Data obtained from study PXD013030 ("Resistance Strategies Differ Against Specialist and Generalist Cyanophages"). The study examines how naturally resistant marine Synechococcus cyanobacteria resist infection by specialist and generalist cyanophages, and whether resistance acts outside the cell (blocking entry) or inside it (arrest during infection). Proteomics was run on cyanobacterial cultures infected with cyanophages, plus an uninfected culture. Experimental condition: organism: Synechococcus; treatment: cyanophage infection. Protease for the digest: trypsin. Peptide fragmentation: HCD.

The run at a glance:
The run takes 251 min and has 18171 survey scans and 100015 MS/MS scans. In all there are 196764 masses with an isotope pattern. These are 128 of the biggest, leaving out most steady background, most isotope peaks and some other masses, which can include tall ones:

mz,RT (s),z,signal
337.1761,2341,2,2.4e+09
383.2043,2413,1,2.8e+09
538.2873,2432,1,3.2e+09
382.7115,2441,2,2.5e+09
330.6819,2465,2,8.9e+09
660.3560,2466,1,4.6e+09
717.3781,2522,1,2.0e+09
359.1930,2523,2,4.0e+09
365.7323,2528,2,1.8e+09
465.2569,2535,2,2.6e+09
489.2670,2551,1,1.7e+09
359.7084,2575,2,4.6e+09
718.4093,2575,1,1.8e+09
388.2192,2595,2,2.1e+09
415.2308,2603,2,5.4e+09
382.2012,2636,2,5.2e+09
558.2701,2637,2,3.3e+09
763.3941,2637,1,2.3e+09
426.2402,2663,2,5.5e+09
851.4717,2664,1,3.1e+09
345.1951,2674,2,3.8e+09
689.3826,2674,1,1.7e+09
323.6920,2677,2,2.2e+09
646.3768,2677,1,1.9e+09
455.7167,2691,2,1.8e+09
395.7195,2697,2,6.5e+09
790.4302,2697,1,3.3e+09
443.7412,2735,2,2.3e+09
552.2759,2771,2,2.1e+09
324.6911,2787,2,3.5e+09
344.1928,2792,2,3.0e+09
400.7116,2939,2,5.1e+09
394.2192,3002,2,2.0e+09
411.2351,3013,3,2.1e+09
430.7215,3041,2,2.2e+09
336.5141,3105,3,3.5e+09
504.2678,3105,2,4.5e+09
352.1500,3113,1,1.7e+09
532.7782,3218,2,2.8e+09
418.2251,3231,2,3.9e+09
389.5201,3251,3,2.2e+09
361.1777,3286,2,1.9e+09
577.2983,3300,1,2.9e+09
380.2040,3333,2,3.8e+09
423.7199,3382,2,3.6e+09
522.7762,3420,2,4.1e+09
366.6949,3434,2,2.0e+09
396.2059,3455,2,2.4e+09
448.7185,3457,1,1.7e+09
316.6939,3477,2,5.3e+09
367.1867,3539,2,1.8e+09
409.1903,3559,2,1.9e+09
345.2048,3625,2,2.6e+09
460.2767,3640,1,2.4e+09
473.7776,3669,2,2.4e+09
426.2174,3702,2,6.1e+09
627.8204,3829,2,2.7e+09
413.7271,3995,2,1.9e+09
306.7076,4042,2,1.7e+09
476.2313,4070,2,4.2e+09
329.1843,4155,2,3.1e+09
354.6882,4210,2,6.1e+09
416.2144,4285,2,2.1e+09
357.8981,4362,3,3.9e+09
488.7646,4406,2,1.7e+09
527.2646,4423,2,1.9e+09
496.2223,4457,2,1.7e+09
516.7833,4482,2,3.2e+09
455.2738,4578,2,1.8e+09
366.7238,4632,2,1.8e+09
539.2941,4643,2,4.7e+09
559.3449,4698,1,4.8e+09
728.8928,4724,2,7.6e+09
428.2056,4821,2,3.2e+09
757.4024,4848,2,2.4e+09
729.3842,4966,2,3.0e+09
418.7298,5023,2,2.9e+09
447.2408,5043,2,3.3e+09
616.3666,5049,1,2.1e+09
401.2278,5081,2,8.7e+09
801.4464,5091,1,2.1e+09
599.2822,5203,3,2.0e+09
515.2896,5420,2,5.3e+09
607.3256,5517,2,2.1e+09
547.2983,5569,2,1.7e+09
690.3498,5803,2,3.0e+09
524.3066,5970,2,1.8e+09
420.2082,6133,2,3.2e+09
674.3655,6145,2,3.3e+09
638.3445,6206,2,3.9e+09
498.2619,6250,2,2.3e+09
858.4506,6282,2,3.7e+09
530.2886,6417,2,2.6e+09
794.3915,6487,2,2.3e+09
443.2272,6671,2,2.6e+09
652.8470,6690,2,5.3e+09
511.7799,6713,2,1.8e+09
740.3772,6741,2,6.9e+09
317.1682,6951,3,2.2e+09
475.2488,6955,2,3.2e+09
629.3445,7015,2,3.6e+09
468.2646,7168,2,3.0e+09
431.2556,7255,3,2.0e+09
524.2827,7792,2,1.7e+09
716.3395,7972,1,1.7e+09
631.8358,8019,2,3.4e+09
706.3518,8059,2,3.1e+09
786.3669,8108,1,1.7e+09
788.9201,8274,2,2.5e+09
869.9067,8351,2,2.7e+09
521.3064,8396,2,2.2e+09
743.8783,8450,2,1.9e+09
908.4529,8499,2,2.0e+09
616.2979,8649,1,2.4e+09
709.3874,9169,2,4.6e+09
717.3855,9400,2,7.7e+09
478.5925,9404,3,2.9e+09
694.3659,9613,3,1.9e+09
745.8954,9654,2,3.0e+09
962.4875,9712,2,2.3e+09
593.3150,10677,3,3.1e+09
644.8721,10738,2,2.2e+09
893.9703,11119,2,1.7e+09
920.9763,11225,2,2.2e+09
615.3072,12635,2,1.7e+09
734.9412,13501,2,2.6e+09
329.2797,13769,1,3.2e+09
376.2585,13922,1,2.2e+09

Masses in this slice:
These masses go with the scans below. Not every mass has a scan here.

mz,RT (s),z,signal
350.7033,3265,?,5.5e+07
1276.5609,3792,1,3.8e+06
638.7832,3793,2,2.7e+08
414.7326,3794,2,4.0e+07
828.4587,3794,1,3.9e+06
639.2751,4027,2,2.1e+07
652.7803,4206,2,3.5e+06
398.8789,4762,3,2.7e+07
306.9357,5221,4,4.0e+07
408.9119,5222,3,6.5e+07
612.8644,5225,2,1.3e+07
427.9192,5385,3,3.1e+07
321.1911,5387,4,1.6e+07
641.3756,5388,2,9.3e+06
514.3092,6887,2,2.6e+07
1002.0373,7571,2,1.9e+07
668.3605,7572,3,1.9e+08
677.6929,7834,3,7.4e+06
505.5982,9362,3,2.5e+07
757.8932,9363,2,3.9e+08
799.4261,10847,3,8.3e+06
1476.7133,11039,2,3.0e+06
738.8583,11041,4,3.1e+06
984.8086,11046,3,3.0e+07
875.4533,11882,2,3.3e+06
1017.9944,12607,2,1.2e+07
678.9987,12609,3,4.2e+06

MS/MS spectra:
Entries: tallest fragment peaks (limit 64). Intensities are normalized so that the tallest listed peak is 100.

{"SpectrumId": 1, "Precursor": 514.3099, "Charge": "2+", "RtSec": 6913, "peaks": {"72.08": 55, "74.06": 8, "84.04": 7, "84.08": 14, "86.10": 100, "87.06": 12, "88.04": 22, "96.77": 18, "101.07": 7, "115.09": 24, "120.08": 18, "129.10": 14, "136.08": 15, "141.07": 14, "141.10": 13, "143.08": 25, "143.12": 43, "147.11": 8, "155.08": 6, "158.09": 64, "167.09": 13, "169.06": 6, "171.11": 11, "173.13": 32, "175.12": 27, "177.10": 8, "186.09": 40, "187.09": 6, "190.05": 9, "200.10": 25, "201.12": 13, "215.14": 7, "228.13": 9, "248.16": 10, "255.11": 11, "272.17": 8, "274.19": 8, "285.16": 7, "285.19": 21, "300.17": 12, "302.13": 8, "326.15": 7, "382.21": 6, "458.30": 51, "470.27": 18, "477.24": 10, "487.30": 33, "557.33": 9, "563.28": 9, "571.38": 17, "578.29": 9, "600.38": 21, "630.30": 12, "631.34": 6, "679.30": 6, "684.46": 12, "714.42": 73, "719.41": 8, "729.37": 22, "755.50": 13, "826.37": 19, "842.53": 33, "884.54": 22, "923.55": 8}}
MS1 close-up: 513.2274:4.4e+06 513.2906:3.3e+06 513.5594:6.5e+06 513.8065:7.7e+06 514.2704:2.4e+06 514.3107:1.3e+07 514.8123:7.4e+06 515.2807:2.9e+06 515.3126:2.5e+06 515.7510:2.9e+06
Leading candidate: NASAILPLTK, probability 99%
Marked peaks: L/I immonium 86.10; a2 158.09; y4 458.30; b2 186.09; y8 842.53; y5 571.38; y1-H2O 129.10; K-NH3 immonium 84.08; y7 755.50; y6 684.46; a1 87.06; b3-H2O 255.11; y2 248.16; y1 147.11; T immonium 74.06; b4-H2O 326.15; b2-NH3 169.06

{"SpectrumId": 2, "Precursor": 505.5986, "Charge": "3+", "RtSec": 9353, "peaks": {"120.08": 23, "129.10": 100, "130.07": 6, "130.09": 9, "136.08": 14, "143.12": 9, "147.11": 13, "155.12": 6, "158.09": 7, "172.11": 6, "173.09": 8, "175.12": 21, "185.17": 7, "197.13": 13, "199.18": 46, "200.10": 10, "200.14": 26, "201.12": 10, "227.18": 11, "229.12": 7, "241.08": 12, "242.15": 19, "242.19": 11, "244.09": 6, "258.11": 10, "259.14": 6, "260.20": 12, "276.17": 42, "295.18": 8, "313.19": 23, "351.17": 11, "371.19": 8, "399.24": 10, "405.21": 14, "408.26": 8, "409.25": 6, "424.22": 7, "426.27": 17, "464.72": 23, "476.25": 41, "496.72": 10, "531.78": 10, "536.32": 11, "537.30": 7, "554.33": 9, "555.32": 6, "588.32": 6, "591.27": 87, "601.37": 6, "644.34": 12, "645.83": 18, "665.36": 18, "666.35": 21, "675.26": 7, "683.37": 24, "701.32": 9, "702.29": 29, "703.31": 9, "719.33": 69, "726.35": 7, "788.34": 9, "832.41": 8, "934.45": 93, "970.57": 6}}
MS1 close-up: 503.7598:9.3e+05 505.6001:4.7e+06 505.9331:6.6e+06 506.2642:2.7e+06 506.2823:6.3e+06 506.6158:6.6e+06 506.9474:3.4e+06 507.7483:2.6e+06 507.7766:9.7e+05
Leading candidate: QAILQELQDAETR, probability 99%
Marked peaks: y5 591.27; y6 719.33; int IL-CO 199.18; y2 276.17; y4 476.25; b6 683.37; b3 313.19; b6-NH3 666.35; y1 175.12; int LQ 242.15; b6-H2O 665.36; b4 426.27; y3 405.21; y6-H2O 2+ 351.17; int IL 227.18; b5-H2O 536.32; b2 200.10; int QE 258.11; y6-H2O 701.32; b5 554.33; int LQE 371.19; y7 832.41; b4-H2O 408.26; b3-H2O 295.18; y1-NH3 158.09; b5-NH3 537.30; int QD 244.09; a2 172.11; y2-NH3 259.14

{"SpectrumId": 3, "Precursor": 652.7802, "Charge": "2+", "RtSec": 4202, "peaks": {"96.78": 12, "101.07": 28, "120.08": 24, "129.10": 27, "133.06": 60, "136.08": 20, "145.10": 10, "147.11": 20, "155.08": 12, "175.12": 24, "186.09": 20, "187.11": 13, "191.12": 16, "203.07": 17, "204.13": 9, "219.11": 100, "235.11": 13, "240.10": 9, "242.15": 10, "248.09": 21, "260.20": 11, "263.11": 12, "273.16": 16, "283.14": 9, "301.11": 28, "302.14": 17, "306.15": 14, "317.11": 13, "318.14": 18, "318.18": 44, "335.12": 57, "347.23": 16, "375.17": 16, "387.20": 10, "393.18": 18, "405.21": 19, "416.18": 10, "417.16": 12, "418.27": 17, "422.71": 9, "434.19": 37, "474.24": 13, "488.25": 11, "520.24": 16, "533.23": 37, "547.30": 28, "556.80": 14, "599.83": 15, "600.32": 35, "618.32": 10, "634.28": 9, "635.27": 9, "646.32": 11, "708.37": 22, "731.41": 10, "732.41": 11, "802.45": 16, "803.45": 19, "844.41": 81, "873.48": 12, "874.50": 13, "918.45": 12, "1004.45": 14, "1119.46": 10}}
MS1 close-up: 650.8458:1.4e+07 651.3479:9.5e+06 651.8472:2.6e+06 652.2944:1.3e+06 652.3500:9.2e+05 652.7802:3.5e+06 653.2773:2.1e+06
Leading candidate: ANDC[Carbamidomethyl]PTIGDS[Formyl]AR, probability 85%
Marked peaks: y8 844.41; y5 533.23; b3 301.11; y1 175.12; b2 186.09; y9 1004.45; y6 646.32; y10 1119.46; y8 2+ 422.71

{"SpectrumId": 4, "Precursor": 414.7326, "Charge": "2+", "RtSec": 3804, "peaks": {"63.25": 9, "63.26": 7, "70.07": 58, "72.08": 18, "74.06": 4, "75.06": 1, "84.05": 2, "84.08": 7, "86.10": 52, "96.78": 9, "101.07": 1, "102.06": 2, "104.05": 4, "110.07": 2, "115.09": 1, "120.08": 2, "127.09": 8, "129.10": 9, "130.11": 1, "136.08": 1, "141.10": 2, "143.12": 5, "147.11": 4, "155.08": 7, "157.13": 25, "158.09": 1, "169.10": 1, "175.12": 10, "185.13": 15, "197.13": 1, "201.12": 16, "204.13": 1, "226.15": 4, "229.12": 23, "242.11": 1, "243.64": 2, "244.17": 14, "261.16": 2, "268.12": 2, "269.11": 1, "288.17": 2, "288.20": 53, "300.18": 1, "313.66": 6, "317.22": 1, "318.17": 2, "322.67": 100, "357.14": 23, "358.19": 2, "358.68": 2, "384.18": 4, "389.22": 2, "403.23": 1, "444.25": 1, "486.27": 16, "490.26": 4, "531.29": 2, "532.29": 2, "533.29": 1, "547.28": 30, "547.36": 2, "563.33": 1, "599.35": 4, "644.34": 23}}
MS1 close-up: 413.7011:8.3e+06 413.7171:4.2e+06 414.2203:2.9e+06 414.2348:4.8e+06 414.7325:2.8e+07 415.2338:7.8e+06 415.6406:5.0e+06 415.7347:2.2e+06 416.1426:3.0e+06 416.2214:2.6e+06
Leading candidate: LAPGSDLR, probability 98%
Marked peaks: y6 2+ 322.67; P immonium 70.07; y2 288.20; L/I immonium 86.10; y5 547.28; a2 157.13; int DL 229.12; int PGSD 357.14; y6 644.34; int DL-CO 201.12; b2 185.13; y1 175.12; int PG-CO 127.09; int PG 155.08; y4 490.26; y7 2+ 358.19; int AP-CO 141.10; int PGS 242.11; int AP 169.10; y3 403.23; y1-NH3 158.09

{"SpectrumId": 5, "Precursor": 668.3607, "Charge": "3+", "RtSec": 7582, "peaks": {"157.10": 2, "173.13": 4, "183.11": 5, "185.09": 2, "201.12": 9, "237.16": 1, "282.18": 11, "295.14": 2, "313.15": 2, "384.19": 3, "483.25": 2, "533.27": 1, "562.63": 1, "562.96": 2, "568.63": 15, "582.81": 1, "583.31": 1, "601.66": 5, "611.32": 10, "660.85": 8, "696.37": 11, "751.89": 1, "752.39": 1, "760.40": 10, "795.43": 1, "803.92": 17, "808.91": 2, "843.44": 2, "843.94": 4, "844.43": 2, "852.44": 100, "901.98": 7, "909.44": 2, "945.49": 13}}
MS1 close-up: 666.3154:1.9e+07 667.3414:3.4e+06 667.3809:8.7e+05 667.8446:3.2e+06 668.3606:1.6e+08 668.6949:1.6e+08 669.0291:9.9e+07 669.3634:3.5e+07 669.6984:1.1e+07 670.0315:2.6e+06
Leading candidate: ISVPSQAVGVRPSASFTSGR, probability 99%
Marked peaks: y17 2+ 852.44; y16 2+ 803.92; y17 3+ 568.63; y19 2+ 945.49; y14 2+ 696.37; b3-H2O 282.18; y12 2+ 611.32; y15 2+ 760.40; b2 201.12; y13 2+ 660.85; y18 2+ 901.98; b2-H2O 183.11; y18 3+ 601.66; y17-NH3 2+ 843.94; a2 173.13; int PSQA 384.19; int PS 185.09; y17-H2O 2+ 843.44; int VG 157.10; int PSQ-H2O 295.14; int PSQAV 483.25; y9 909.44; int PSQ 313.15; y10 2+ 533.27; y11 2+ isotope 583.31; y15-NH3 2+ isotope 752.39; y15-NH3 2+ 751.89; y11 2+ 582.81

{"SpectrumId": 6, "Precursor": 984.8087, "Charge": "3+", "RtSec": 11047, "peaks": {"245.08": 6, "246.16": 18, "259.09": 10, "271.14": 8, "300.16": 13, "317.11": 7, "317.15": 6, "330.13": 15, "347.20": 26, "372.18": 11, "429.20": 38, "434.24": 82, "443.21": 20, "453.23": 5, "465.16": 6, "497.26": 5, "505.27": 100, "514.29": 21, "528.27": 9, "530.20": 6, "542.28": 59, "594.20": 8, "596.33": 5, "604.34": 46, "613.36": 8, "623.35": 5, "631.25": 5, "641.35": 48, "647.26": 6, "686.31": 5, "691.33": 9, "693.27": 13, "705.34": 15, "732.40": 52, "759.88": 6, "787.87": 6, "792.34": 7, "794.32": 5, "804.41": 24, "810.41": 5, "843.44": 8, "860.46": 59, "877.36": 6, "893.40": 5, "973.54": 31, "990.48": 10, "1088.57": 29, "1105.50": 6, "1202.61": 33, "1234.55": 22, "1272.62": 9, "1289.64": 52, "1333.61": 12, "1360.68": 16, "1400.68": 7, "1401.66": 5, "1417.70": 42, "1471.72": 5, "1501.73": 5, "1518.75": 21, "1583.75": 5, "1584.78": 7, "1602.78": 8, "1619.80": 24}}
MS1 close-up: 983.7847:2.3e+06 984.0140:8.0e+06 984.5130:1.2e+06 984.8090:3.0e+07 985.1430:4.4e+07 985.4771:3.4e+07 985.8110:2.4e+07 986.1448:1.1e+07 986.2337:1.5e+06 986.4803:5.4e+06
Leading candidate: VAEEIVYGEDEVTTGASNDLQQVASTAR, probability 99%
Marked peaks: y5 505.27; y4 434.24; b5 542.28; y8 860.46; y12 1289.64; y7 732.40; b6 641.35; y6 604.34; y14 1417.70; b4 429.20; y11 1202.61; y9 973.54; y10 1088.57; y3 347.20; b7 804.41; y16 1619.80; b11 1234.55; a5 514.29; y15 1518.75; int AEEI 443.21; y2 246.16; y13 1360.68; int AEE 330.13; b3 300.16; b12 1333.61; int EEI 372.18; int EE 259.09; b9 990.48; y12-NH3 1272.62; y16-NH3 1602.78; a6 613.36; y14-NH3 1400.68; int SND 317.11; b10 1105.50; y15 2+ 759.88; int ED 245.08; int YGED 465.16; y16 2+ 810.41; y15-NH3 1501.73; b6-H2O 623.35

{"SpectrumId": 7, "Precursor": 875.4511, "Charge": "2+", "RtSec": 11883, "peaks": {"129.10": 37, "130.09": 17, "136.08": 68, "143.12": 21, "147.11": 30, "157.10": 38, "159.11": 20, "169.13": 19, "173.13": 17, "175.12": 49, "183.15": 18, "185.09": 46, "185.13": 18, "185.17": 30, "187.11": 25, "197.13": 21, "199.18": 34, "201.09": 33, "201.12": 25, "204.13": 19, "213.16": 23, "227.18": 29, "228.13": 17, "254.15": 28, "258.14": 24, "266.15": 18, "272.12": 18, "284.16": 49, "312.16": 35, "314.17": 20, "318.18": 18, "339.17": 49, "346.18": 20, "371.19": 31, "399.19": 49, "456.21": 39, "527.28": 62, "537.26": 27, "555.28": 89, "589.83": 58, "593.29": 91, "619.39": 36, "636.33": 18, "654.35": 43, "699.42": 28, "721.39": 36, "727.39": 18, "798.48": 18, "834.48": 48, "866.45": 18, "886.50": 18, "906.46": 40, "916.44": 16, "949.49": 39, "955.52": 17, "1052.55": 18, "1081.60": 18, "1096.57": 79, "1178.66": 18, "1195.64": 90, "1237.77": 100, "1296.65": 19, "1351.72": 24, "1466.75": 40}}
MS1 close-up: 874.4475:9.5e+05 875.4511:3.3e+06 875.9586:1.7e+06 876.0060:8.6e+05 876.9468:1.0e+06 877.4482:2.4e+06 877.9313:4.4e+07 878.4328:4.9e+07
Leading candidate: SPVDGVVFDLKPTATGF, probability 90%
Marked peaks: y6 593.29; y11 1195.64; b6 555.28; y10 1096.57; b4 399.19; b3 284.16; y8 834.48; b2 185.09; b7 654.35; y14 1466.75; b5 456.21; y9 949.49; a2 157.10; y7 721.39; int PVD 312.16; a4 371.19; b6-H2O 537.26; y13 1351.72; int PV 197.13; int PV-CO 169.13; int VDG 272.12; b3-H2O 266.15; b7-H2O 636.33; p-H2O 2+ 866.45; b9 916.44

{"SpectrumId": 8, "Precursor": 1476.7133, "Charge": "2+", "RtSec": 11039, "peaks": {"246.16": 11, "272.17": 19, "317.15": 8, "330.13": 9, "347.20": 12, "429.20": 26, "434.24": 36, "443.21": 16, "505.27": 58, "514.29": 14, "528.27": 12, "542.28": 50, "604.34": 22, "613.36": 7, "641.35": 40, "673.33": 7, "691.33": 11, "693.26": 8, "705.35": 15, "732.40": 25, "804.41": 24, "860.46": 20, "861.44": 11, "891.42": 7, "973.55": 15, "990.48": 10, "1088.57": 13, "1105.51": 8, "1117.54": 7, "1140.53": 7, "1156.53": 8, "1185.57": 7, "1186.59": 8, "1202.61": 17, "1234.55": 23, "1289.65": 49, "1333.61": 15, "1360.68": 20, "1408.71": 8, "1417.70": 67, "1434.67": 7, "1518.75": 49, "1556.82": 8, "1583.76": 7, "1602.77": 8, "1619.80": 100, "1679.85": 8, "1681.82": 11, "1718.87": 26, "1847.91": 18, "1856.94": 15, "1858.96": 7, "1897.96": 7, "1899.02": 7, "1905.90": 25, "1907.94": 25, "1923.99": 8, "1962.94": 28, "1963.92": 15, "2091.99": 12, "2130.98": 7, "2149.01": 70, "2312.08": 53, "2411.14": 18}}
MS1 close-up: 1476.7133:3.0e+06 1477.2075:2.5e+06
Same neutral mass as scan 6, at another charge and at about the same time. Shared peaks include scan 6's y9, y10, y11, y12, y13, y14, y15 and y16.
Leading candidate: VAEEIVYGEDEVTTGASNDLQQVASTAR, probability 99%
Marked peaks: y16 1619.80; y21 2149.01; y14 1417.70; y5 505.27; y22 2312.08; b5 542.28; y15 1518.75; y12 1289.65; b6 641.35; y4 434.24; y19 1962.94; y17 1718.87; b4 429.20; y7 732.40; b7 804.41; b11 1234.55; y6 604.34; y13 1360.68; y8 860.46; y23 2411.14; y18 1847.91; y11 1202.61; int AEEI 443.21; b12 1333.61; y9 973.55; a5 514.29; y10 1088.57; y20 2091.99; y3 347.20; y2 246.16; b8 861.44; b9 990.48; int AEE 330.13; int TGAS 317.15; y16-NH3 1602.77; b10 1105.51; y22 2+ 1156.53; b13 1434.67; y21-H2O 2130.98

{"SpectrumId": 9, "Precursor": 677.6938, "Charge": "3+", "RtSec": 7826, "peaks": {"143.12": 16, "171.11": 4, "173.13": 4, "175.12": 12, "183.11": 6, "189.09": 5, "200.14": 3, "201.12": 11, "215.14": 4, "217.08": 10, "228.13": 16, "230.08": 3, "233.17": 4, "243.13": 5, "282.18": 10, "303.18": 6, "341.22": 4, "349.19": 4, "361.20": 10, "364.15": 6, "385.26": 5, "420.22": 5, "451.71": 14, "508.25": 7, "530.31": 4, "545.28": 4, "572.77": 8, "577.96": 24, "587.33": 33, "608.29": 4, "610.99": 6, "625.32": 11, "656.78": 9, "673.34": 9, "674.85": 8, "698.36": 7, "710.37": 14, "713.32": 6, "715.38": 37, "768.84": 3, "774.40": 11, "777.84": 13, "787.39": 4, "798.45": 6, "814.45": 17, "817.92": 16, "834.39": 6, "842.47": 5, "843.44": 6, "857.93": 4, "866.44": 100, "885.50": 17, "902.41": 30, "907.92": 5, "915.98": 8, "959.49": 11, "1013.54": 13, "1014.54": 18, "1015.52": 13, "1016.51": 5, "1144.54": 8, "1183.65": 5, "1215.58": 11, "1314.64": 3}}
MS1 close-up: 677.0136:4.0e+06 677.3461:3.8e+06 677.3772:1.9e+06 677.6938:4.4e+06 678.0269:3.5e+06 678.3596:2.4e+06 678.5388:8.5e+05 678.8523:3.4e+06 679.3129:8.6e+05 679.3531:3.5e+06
Leading candidate: ISVPSQAVGVRPS[Formyl]ASFTSGR, probability 40%; or ISVPSQAVGVRPSAS[Formyl]FTSGR, probability 40%
Marked peaks, taking the likeliest candidate: y17 2+ 866.44; y17 3+ 577.96; y16 2+ 817.92; int AVG 228.13; y14 2+ 710.37; y1 175.12; y19 2+ 959.49; y15 2+ 774.40; b2 201.12; y12 2+ 625.32; b3-H2O 282.18; y13 2+ 674.85; y18 2+ 915.98; b2-H2O 183.11; y18 3+ 610.99; y4 420.22; a2 173.13; y17-NH3 2+ 857.93

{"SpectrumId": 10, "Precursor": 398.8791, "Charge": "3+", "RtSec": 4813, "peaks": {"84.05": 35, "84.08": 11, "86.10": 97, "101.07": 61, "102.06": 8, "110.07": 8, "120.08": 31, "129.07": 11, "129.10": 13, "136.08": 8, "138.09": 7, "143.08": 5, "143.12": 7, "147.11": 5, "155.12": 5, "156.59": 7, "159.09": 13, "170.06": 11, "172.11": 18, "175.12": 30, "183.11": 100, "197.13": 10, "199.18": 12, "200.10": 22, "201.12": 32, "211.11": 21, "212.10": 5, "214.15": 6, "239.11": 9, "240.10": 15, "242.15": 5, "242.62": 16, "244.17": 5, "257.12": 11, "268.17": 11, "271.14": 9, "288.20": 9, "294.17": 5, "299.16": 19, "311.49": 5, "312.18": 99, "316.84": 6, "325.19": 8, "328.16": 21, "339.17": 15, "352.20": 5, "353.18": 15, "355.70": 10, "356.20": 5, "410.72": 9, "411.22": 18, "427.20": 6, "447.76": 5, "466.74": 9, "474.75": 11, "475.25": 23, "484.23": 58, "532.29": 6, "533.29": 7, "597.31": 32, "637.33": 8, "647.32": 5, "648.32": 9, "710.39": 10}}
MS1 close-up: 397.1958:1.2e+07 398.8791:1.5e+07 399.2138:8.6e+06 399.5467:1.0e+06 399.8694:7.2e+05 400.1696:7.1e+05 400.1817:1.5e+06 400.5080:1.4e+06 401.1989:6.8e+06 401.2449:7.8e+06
Leading candidate: EVQQLLGDHR, probability 99%
Marked peaks: y2 312.18; L/I immonium 86.10; Q immonium 101.07; y4 484.23; E-H2O immonium 84.05; y5 597.31; a2 201.12; y1 175.12; y8-NH3 2+ 475.25; b2-H2O 211.11; y5 2+ 299.16; y7-NH3 2+ 411.22; y4 2+ 242.62; b3-H2O 339.17; int QQ 257.12; y8-H2O 2+ 474.75; y6 710.39; y6 2+ 355.70; y7-H2O 2+ 410.72; a1 102.06; H immonium 110.07; y9 2+ 533.29; y2 2+ 156.59; y3 427.20; int QL-CO 214.15; y2-H2O 294.17; int QL 242.15

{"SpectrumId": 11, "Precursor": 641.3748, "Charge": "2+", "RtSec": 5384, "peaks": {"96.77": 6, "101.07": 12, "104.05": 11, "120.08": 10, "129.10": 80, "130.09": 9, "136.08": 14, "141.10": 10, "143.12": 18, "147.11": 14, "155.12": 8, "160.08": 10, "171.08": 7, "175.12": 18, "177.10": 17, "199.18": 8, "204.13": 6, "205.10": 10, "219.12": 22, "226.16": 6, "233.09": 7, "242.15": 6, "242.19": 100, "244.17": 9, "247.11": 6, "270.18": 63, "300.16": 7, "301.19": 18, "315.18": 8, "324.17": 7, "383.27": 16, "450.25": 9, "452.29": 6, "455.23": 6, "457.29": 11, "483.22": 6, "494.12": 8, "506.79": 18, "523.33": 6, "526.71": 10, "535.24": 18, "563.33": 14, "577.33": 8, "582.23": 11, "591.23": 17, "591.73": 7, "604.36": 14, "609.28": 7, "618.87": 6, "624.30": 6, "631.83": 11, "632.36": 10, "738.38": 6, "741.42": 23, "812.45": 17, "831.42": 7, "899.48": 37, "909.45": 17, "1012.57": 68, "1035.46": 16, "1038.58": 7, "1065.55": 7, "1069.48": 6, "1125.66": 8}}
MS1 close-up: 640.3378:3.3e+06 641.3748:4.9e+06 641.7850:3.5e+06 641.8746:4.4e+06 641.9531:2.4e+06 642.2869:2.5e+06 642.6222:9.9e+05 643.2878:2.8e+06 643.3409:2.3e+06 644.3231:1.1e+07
Leading candidate: [Carbamidomethyl]-VILSAHFGRPK, probability 85%
Marked peaks: a2 242.19; a1 129.10; y9 1012.57; b2 270.18; y8 899.48; y6 741.42; y9 2+ 506.79; y7 812.45; b3 383.27; y5 604.36; y1 147.11; y10 2+ 563.33; y4 457.29; F immonium 120.08; y2 244.17; y1-NH3 130.09; y8 2+ 450.25; y10 1125.66; b9 1038.58; y2-H2O 226.16; b5-H2O 523.33; b4-H2O 452.29

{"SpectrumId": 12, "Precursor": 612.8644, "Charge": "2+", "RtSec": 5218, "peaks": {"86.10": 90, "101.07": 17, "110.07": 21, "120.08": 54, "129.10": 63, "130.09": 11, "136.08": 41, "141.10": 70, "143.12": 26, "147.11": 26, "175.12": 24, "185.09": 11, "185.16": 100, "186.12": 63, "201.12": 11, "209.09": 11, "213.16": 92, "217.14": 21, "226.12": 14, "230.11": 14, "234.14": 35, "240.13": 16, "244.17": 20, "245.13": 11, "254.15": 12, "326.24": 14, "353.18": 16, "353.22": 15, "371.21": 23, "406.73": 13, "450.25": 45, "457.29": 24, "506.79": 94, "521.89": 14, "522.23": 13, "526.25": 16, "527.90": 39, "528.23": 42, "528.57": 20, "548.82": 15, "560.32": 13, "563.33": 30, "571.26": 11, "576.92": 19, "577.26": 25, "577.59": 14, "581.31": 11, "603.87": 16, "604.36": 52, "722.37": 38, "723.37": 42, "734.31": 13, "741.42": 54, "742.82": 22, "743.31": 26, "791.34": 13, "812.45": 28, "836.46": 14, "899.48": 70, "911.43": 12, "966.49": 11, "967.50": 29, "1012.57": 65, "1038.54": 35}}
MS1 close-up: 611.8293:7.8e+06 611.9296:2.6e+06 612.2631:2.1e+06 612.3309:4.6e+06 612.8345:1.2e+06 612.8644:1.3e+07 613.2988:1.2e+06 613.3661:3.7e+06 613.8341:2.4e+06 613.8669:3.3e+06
Relative to scan 11, this peptide measures about 57.02 Da lighter. Recurring here: that scan's y5, y6, y7, y8, y8 2+, y9, y9 2+ and y10 2+. Moved by the same mass: scan 11's b2 to 213.16, b3 to 326.24.
Leading candidate: VILSAHFGRPK, probability 99%
Marked peaks: a2 185.16; y9 2+ 506.79; b2 213.16; L/I immonium 86.10; y8 899.48; y9 1012.57; y1-H2O 129.10; F immonium 120.08; y6 741.42; y5 604.36; y8 2+ 450.25; y10 2+ 563.33; y7 812.45; y1 147.11; y4 457.29; y6 2+ 371.21; H immonium 110.07; y2 244.17; b3 326.24; y7 2+ 406.73; y1-NH3 130.09; int LS 201.12

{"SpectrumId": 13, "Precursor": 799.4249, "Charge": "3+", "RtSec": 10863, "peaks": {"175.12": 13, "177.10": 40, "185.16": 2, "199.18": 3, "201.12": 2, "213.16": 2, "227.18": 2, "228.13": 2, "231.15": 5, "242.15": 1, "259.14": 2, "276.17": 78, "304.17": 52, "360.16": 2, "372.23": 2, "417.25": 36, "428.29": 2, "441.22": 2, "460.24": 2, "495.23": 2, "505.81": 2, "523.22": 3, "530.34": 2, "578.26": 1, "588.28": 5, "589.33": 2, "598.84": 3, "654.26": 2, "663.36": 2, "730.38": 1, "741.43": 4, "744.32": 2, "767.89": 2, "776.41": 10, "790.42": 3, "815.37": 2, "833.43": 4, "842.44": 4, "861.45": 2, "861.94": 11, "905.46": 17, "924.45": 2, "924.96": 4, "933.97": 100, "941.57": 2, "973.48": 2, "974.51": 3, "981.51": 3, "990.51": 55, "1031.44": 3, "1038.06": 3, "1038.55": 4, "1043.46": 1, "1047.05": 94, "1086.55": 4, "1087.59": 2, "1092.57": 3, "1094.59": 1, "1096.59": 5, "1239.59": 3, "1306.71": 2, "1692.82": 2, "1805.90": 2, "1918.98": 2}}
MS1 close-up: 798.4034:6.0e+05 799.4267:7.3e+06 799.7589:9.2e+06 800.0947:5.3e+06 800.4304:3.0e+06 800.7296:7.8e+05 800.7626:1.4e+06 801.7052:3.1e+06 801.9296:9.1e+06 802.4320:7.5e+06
Leading candidate: [Carbamidomethyl]-FVLIGSGNPEEGELRPQLLDR, probability 85%
Marked peaks: y17 2+ 933.97; y19 2+ 1047.05; a2 276.17; y18 2+ 990.51; b2 304.17; a1 177.10; b3 417.25; y16 2+ 905.46; y1 175.12; y15 2+ 861.94; y13 2+ 776.41; y20 2+ 1096.59; y19-NH3 2+ 1038.55; y14 2+ 833.43; y6 741.43; y17-H2O 2+ 924.96; y10 2+ 598.84; y18-H2O 2+ 981.51; y19-H2O 2+ 1038.06; int LI-CO 199.18; b4 530.34; y11 2+ 663.36; y20-H2O 2+ 1087.59; y13-NH3 2+ 767.89; int LI 227.18; int VL-CO 185.16; int VL 213.16; y8 2+ 505.81; int QL 242.15

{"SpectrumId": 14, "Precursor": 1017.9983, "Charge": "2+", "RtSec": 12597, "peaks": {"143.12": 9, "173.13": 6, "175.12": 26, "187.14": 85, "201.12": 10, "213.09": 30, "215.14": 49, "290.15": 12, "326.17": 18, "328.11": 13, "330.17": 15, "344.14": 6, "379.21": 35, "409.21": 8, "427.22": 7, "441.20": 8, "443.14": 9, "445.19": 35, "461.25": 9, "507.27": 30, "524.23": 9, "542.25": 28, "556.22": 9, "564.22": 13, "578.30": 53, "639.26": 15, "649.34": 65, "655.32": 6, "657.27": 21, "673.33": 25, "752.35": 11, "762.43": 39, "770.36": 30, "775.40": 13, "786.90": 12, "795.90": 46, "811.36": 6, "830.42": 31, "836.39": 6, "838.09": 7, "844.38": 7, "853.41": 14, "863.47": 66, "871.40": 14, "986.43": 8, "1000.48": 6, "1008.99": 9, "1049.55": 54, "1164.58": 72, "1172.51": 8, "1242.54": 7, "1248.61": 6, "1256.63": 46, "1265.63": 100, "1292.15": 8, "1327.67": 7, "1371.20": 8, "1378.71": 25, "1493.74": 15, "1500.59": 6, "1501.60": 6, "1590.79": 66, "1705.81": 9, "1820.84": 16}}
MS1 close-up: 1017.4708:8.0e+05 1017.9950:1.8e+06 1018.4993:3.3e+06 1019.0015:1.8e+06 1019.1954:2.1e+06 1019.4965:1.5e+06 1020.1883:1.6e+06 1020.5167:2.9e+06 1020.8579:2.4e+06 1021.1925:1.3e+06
Leading candidate: TLDDPDLTDWTLAAQGFR, probability 90%
Marked peaks: y11 1265.63; a2 187.14; y10 1164.58; y8 863.47; y14 1590.79; y6 649.34; y9 1049.55; y5 578.30; b2 215.14; y14 2+ 795.90; y7 762.43; b4 445.19; y3 379.21; y4 507.27; int DP 213.09; b7 770.36; b5 542.25; y1 175.12; y12 1378.71; b6 657.27; int PDL 326.17; y16 1820.84; b3 330.17; y13 1493.74; b6-H2O 639.26; b8 871.40; y15 2+ 853.41; int DDP 328.11; y14-H2O 2+ 786.90; b7-H2O 752.35; b5-H2O 524.23; y15 1705.81; int DDPD 443.14; p-H2O 2+ 1008.99; b9 986.43; b10 1172.51; int LDDP 441.20; int PDLT 427.22; int LDD 344.14; y11-NH3 1248.61

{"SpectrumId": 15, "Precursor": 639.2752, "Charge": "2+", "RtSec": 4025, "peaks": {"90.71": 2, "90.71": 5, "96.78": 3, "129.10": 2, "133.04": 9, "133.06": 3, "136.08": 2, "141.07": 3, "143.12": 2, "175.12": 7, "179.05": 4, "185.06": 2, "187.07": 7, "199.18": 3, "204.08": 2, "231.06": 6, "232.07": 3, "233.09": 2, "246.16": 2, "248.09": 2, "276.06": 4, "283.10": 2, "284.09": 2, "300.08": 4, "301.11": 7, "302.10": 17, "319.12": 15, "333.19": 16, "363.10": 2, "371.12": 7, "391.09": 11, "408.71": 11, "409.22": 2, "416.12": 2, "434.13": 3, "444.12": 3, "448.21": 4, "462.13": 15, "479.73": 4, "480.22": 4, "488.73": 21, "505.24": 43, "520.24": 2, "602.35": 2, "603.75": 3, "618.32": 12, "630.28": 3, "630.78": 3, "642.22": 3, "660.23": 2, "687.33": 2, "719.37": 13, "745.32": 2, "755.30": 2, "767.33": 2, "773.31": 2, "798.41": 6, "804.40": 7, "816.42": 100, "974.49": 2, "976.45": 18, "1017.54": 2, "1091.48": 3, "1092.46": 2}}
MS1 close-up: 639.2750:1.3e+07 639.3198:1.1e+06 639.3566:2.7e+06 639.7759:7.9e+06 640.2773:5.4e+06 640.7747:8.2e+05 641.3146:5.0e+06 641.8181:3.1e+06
Leading candidate: AN[Deamidated]DC[Carbamidomethyl]PTIGDSAR, probability 99%
Marked peaks: y8 816.42; y5 505.24; y9 2+ 488.73; y9 976.45; b3 302.10; y3 333.19; b4 462.13; y7 719.37; y6 618.32; int N[Deamidated]DC[Carbamidomethyl] 391.09; y8 2+ 408.71; C(cam) immonium 133.04; b2 187.07; y1 175.12; y8-H2O 798.41; int N[Deamidated]D 231.06; y4 448.21; y9-NH3 2+ 480.22; int DC[Carbamidomethyl] 276.06; y9-H2O 2+ 479.73; a4 434.13; y10 1091.48; b6-H2O 642.22; y11 2+ 603.75; b4-H2O 444.12; b7 773.31; b7-H2O 755.30; b3-H2O 284.09; b6 660.23; y2 246.16; a7 745.32

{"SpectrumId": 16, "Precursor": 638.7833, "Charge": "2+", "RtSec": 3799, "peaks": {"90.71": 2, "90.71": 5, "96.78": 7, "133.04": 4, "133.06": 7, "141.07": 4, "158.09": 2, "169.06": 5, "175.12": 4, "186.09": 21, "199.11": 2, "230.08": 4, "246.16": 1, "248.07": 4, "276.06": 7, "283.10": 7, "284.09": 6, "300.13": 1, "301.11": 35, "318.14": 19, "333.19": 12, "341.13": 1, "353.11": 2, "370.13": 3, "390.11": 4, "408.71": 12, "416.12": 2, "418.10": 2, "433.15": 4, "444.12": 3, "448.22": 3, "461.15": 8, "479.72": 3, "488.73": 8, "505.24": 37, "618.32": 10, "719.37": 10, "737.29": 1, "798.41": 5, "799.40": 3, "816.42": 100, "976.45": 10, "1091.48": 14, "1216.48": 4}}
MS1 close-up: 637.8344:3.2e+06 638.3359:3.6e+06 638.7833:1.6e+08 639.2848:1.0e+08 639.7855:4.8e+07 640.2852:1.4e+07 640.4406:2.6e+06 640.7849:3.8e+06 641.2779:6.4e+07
Compared with scan 15, this peptide measures about 0.98 Da lighter. The peaks in common include that scan's y5, y6, y7, y8, y8 2+, y9, y9 2+ and y10. Shifted by that mass: that scan's b2 to 186.09, b3 to 301.11, b4 to 461.15.
Leading candidate: ANDC[Carbamidomethyl]PTIGDSAR, probability 99%
Marked peaks: y8 816.42; y5 505.24; b3 301.11; b2 186.09; y10 1091.48; y3 333.19; y8 2+ 408.71; y9 976.45; y7 719.37; y6 618.32; y9 2+ 488.73; b4 461.15; int DC[Carbamidomethyl] 276.06; b3-H2O 283.10; b3-NH3 284.09; b2-NH3 169.06; y8-H2O 798.41; a4 433.15; y1 175.12; int ND 230.08; C(cam) immonium 133.04; int DC[Carbamidomethyl]-CO 248.07; int NDC[Carbamidomethyl] 390.11; y8-NH3 799.40; b4-NH3 444.12; y4 448.22; y9-H2O 2+ 479.72; a2 158.09; int PT 199.11; y2 246.16

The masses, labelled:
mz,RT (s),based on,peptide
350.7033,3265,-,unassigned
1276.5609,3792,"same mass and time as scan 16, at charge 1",ANDC[Carbamidomethyl]PTIGDSAR
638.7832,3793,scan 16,ANDC[Carbamidomethyl]PTIGDSAR
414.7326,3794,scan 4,LAPGSDLR
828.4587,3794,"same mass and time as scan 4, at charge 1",LAPGSDLR
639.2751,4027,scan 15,AN[Deamidated]DC[Carbamidomethyl]PTIGDSAR
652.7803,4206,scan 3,ANDC[Carbamidomethyl]PTIGDS[Formyl]AR
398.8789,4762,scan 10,EVQQLLGDHR
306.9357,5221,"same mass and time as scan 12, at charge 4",VILSAHFGRPK
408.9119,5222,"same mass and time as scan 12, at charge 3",VILSAHFGRPK
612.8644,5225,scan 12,VILSAHFGRPK
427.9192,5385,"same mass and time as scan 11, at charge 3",[Carbamidomethyl]-VILSAHFGRPK
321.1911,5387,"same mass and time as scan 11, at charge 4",[Carbamidomethyl]-VILSAHFGRPK
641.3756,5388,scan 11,[Carbamidomethyl]-VILSAHFGRPK
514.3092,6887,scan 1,NASAILPLTK
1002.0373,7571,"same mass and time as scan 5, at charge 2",ISVPSQAVGVRPSASFTSGR
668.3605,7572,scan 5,ISVPSQAVGVRPSASFTSGR
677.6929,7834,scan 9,ISVPSQAVGVRPS[Formyl]ASFTSGR (only a guess)
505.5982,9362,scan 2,QAILQELQDAETR
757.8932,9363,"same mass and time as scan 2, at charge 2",QAILQELQDAETR
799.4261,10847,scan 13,[Carbamidomethyl]-FVLIGSGNPEEGELRPQLLDR
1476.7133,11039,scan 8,VAEEIVYGEDEVTTGASNDLQQVASTAR
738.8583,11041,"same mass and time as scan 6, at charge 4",VAEEIVYGEDEVTTGASNDLQQVASTAR
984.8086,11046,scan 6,VAEEIVYGEDEVTTGASNDLQQVASTAR
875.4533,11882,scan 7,SPVDGVVFDLKPTATGF
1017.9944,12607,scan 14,TLDDPDLTDWTLAAQGFR
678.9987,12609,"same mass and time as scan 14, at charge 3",TLDDPDLTDWTLAAQGFR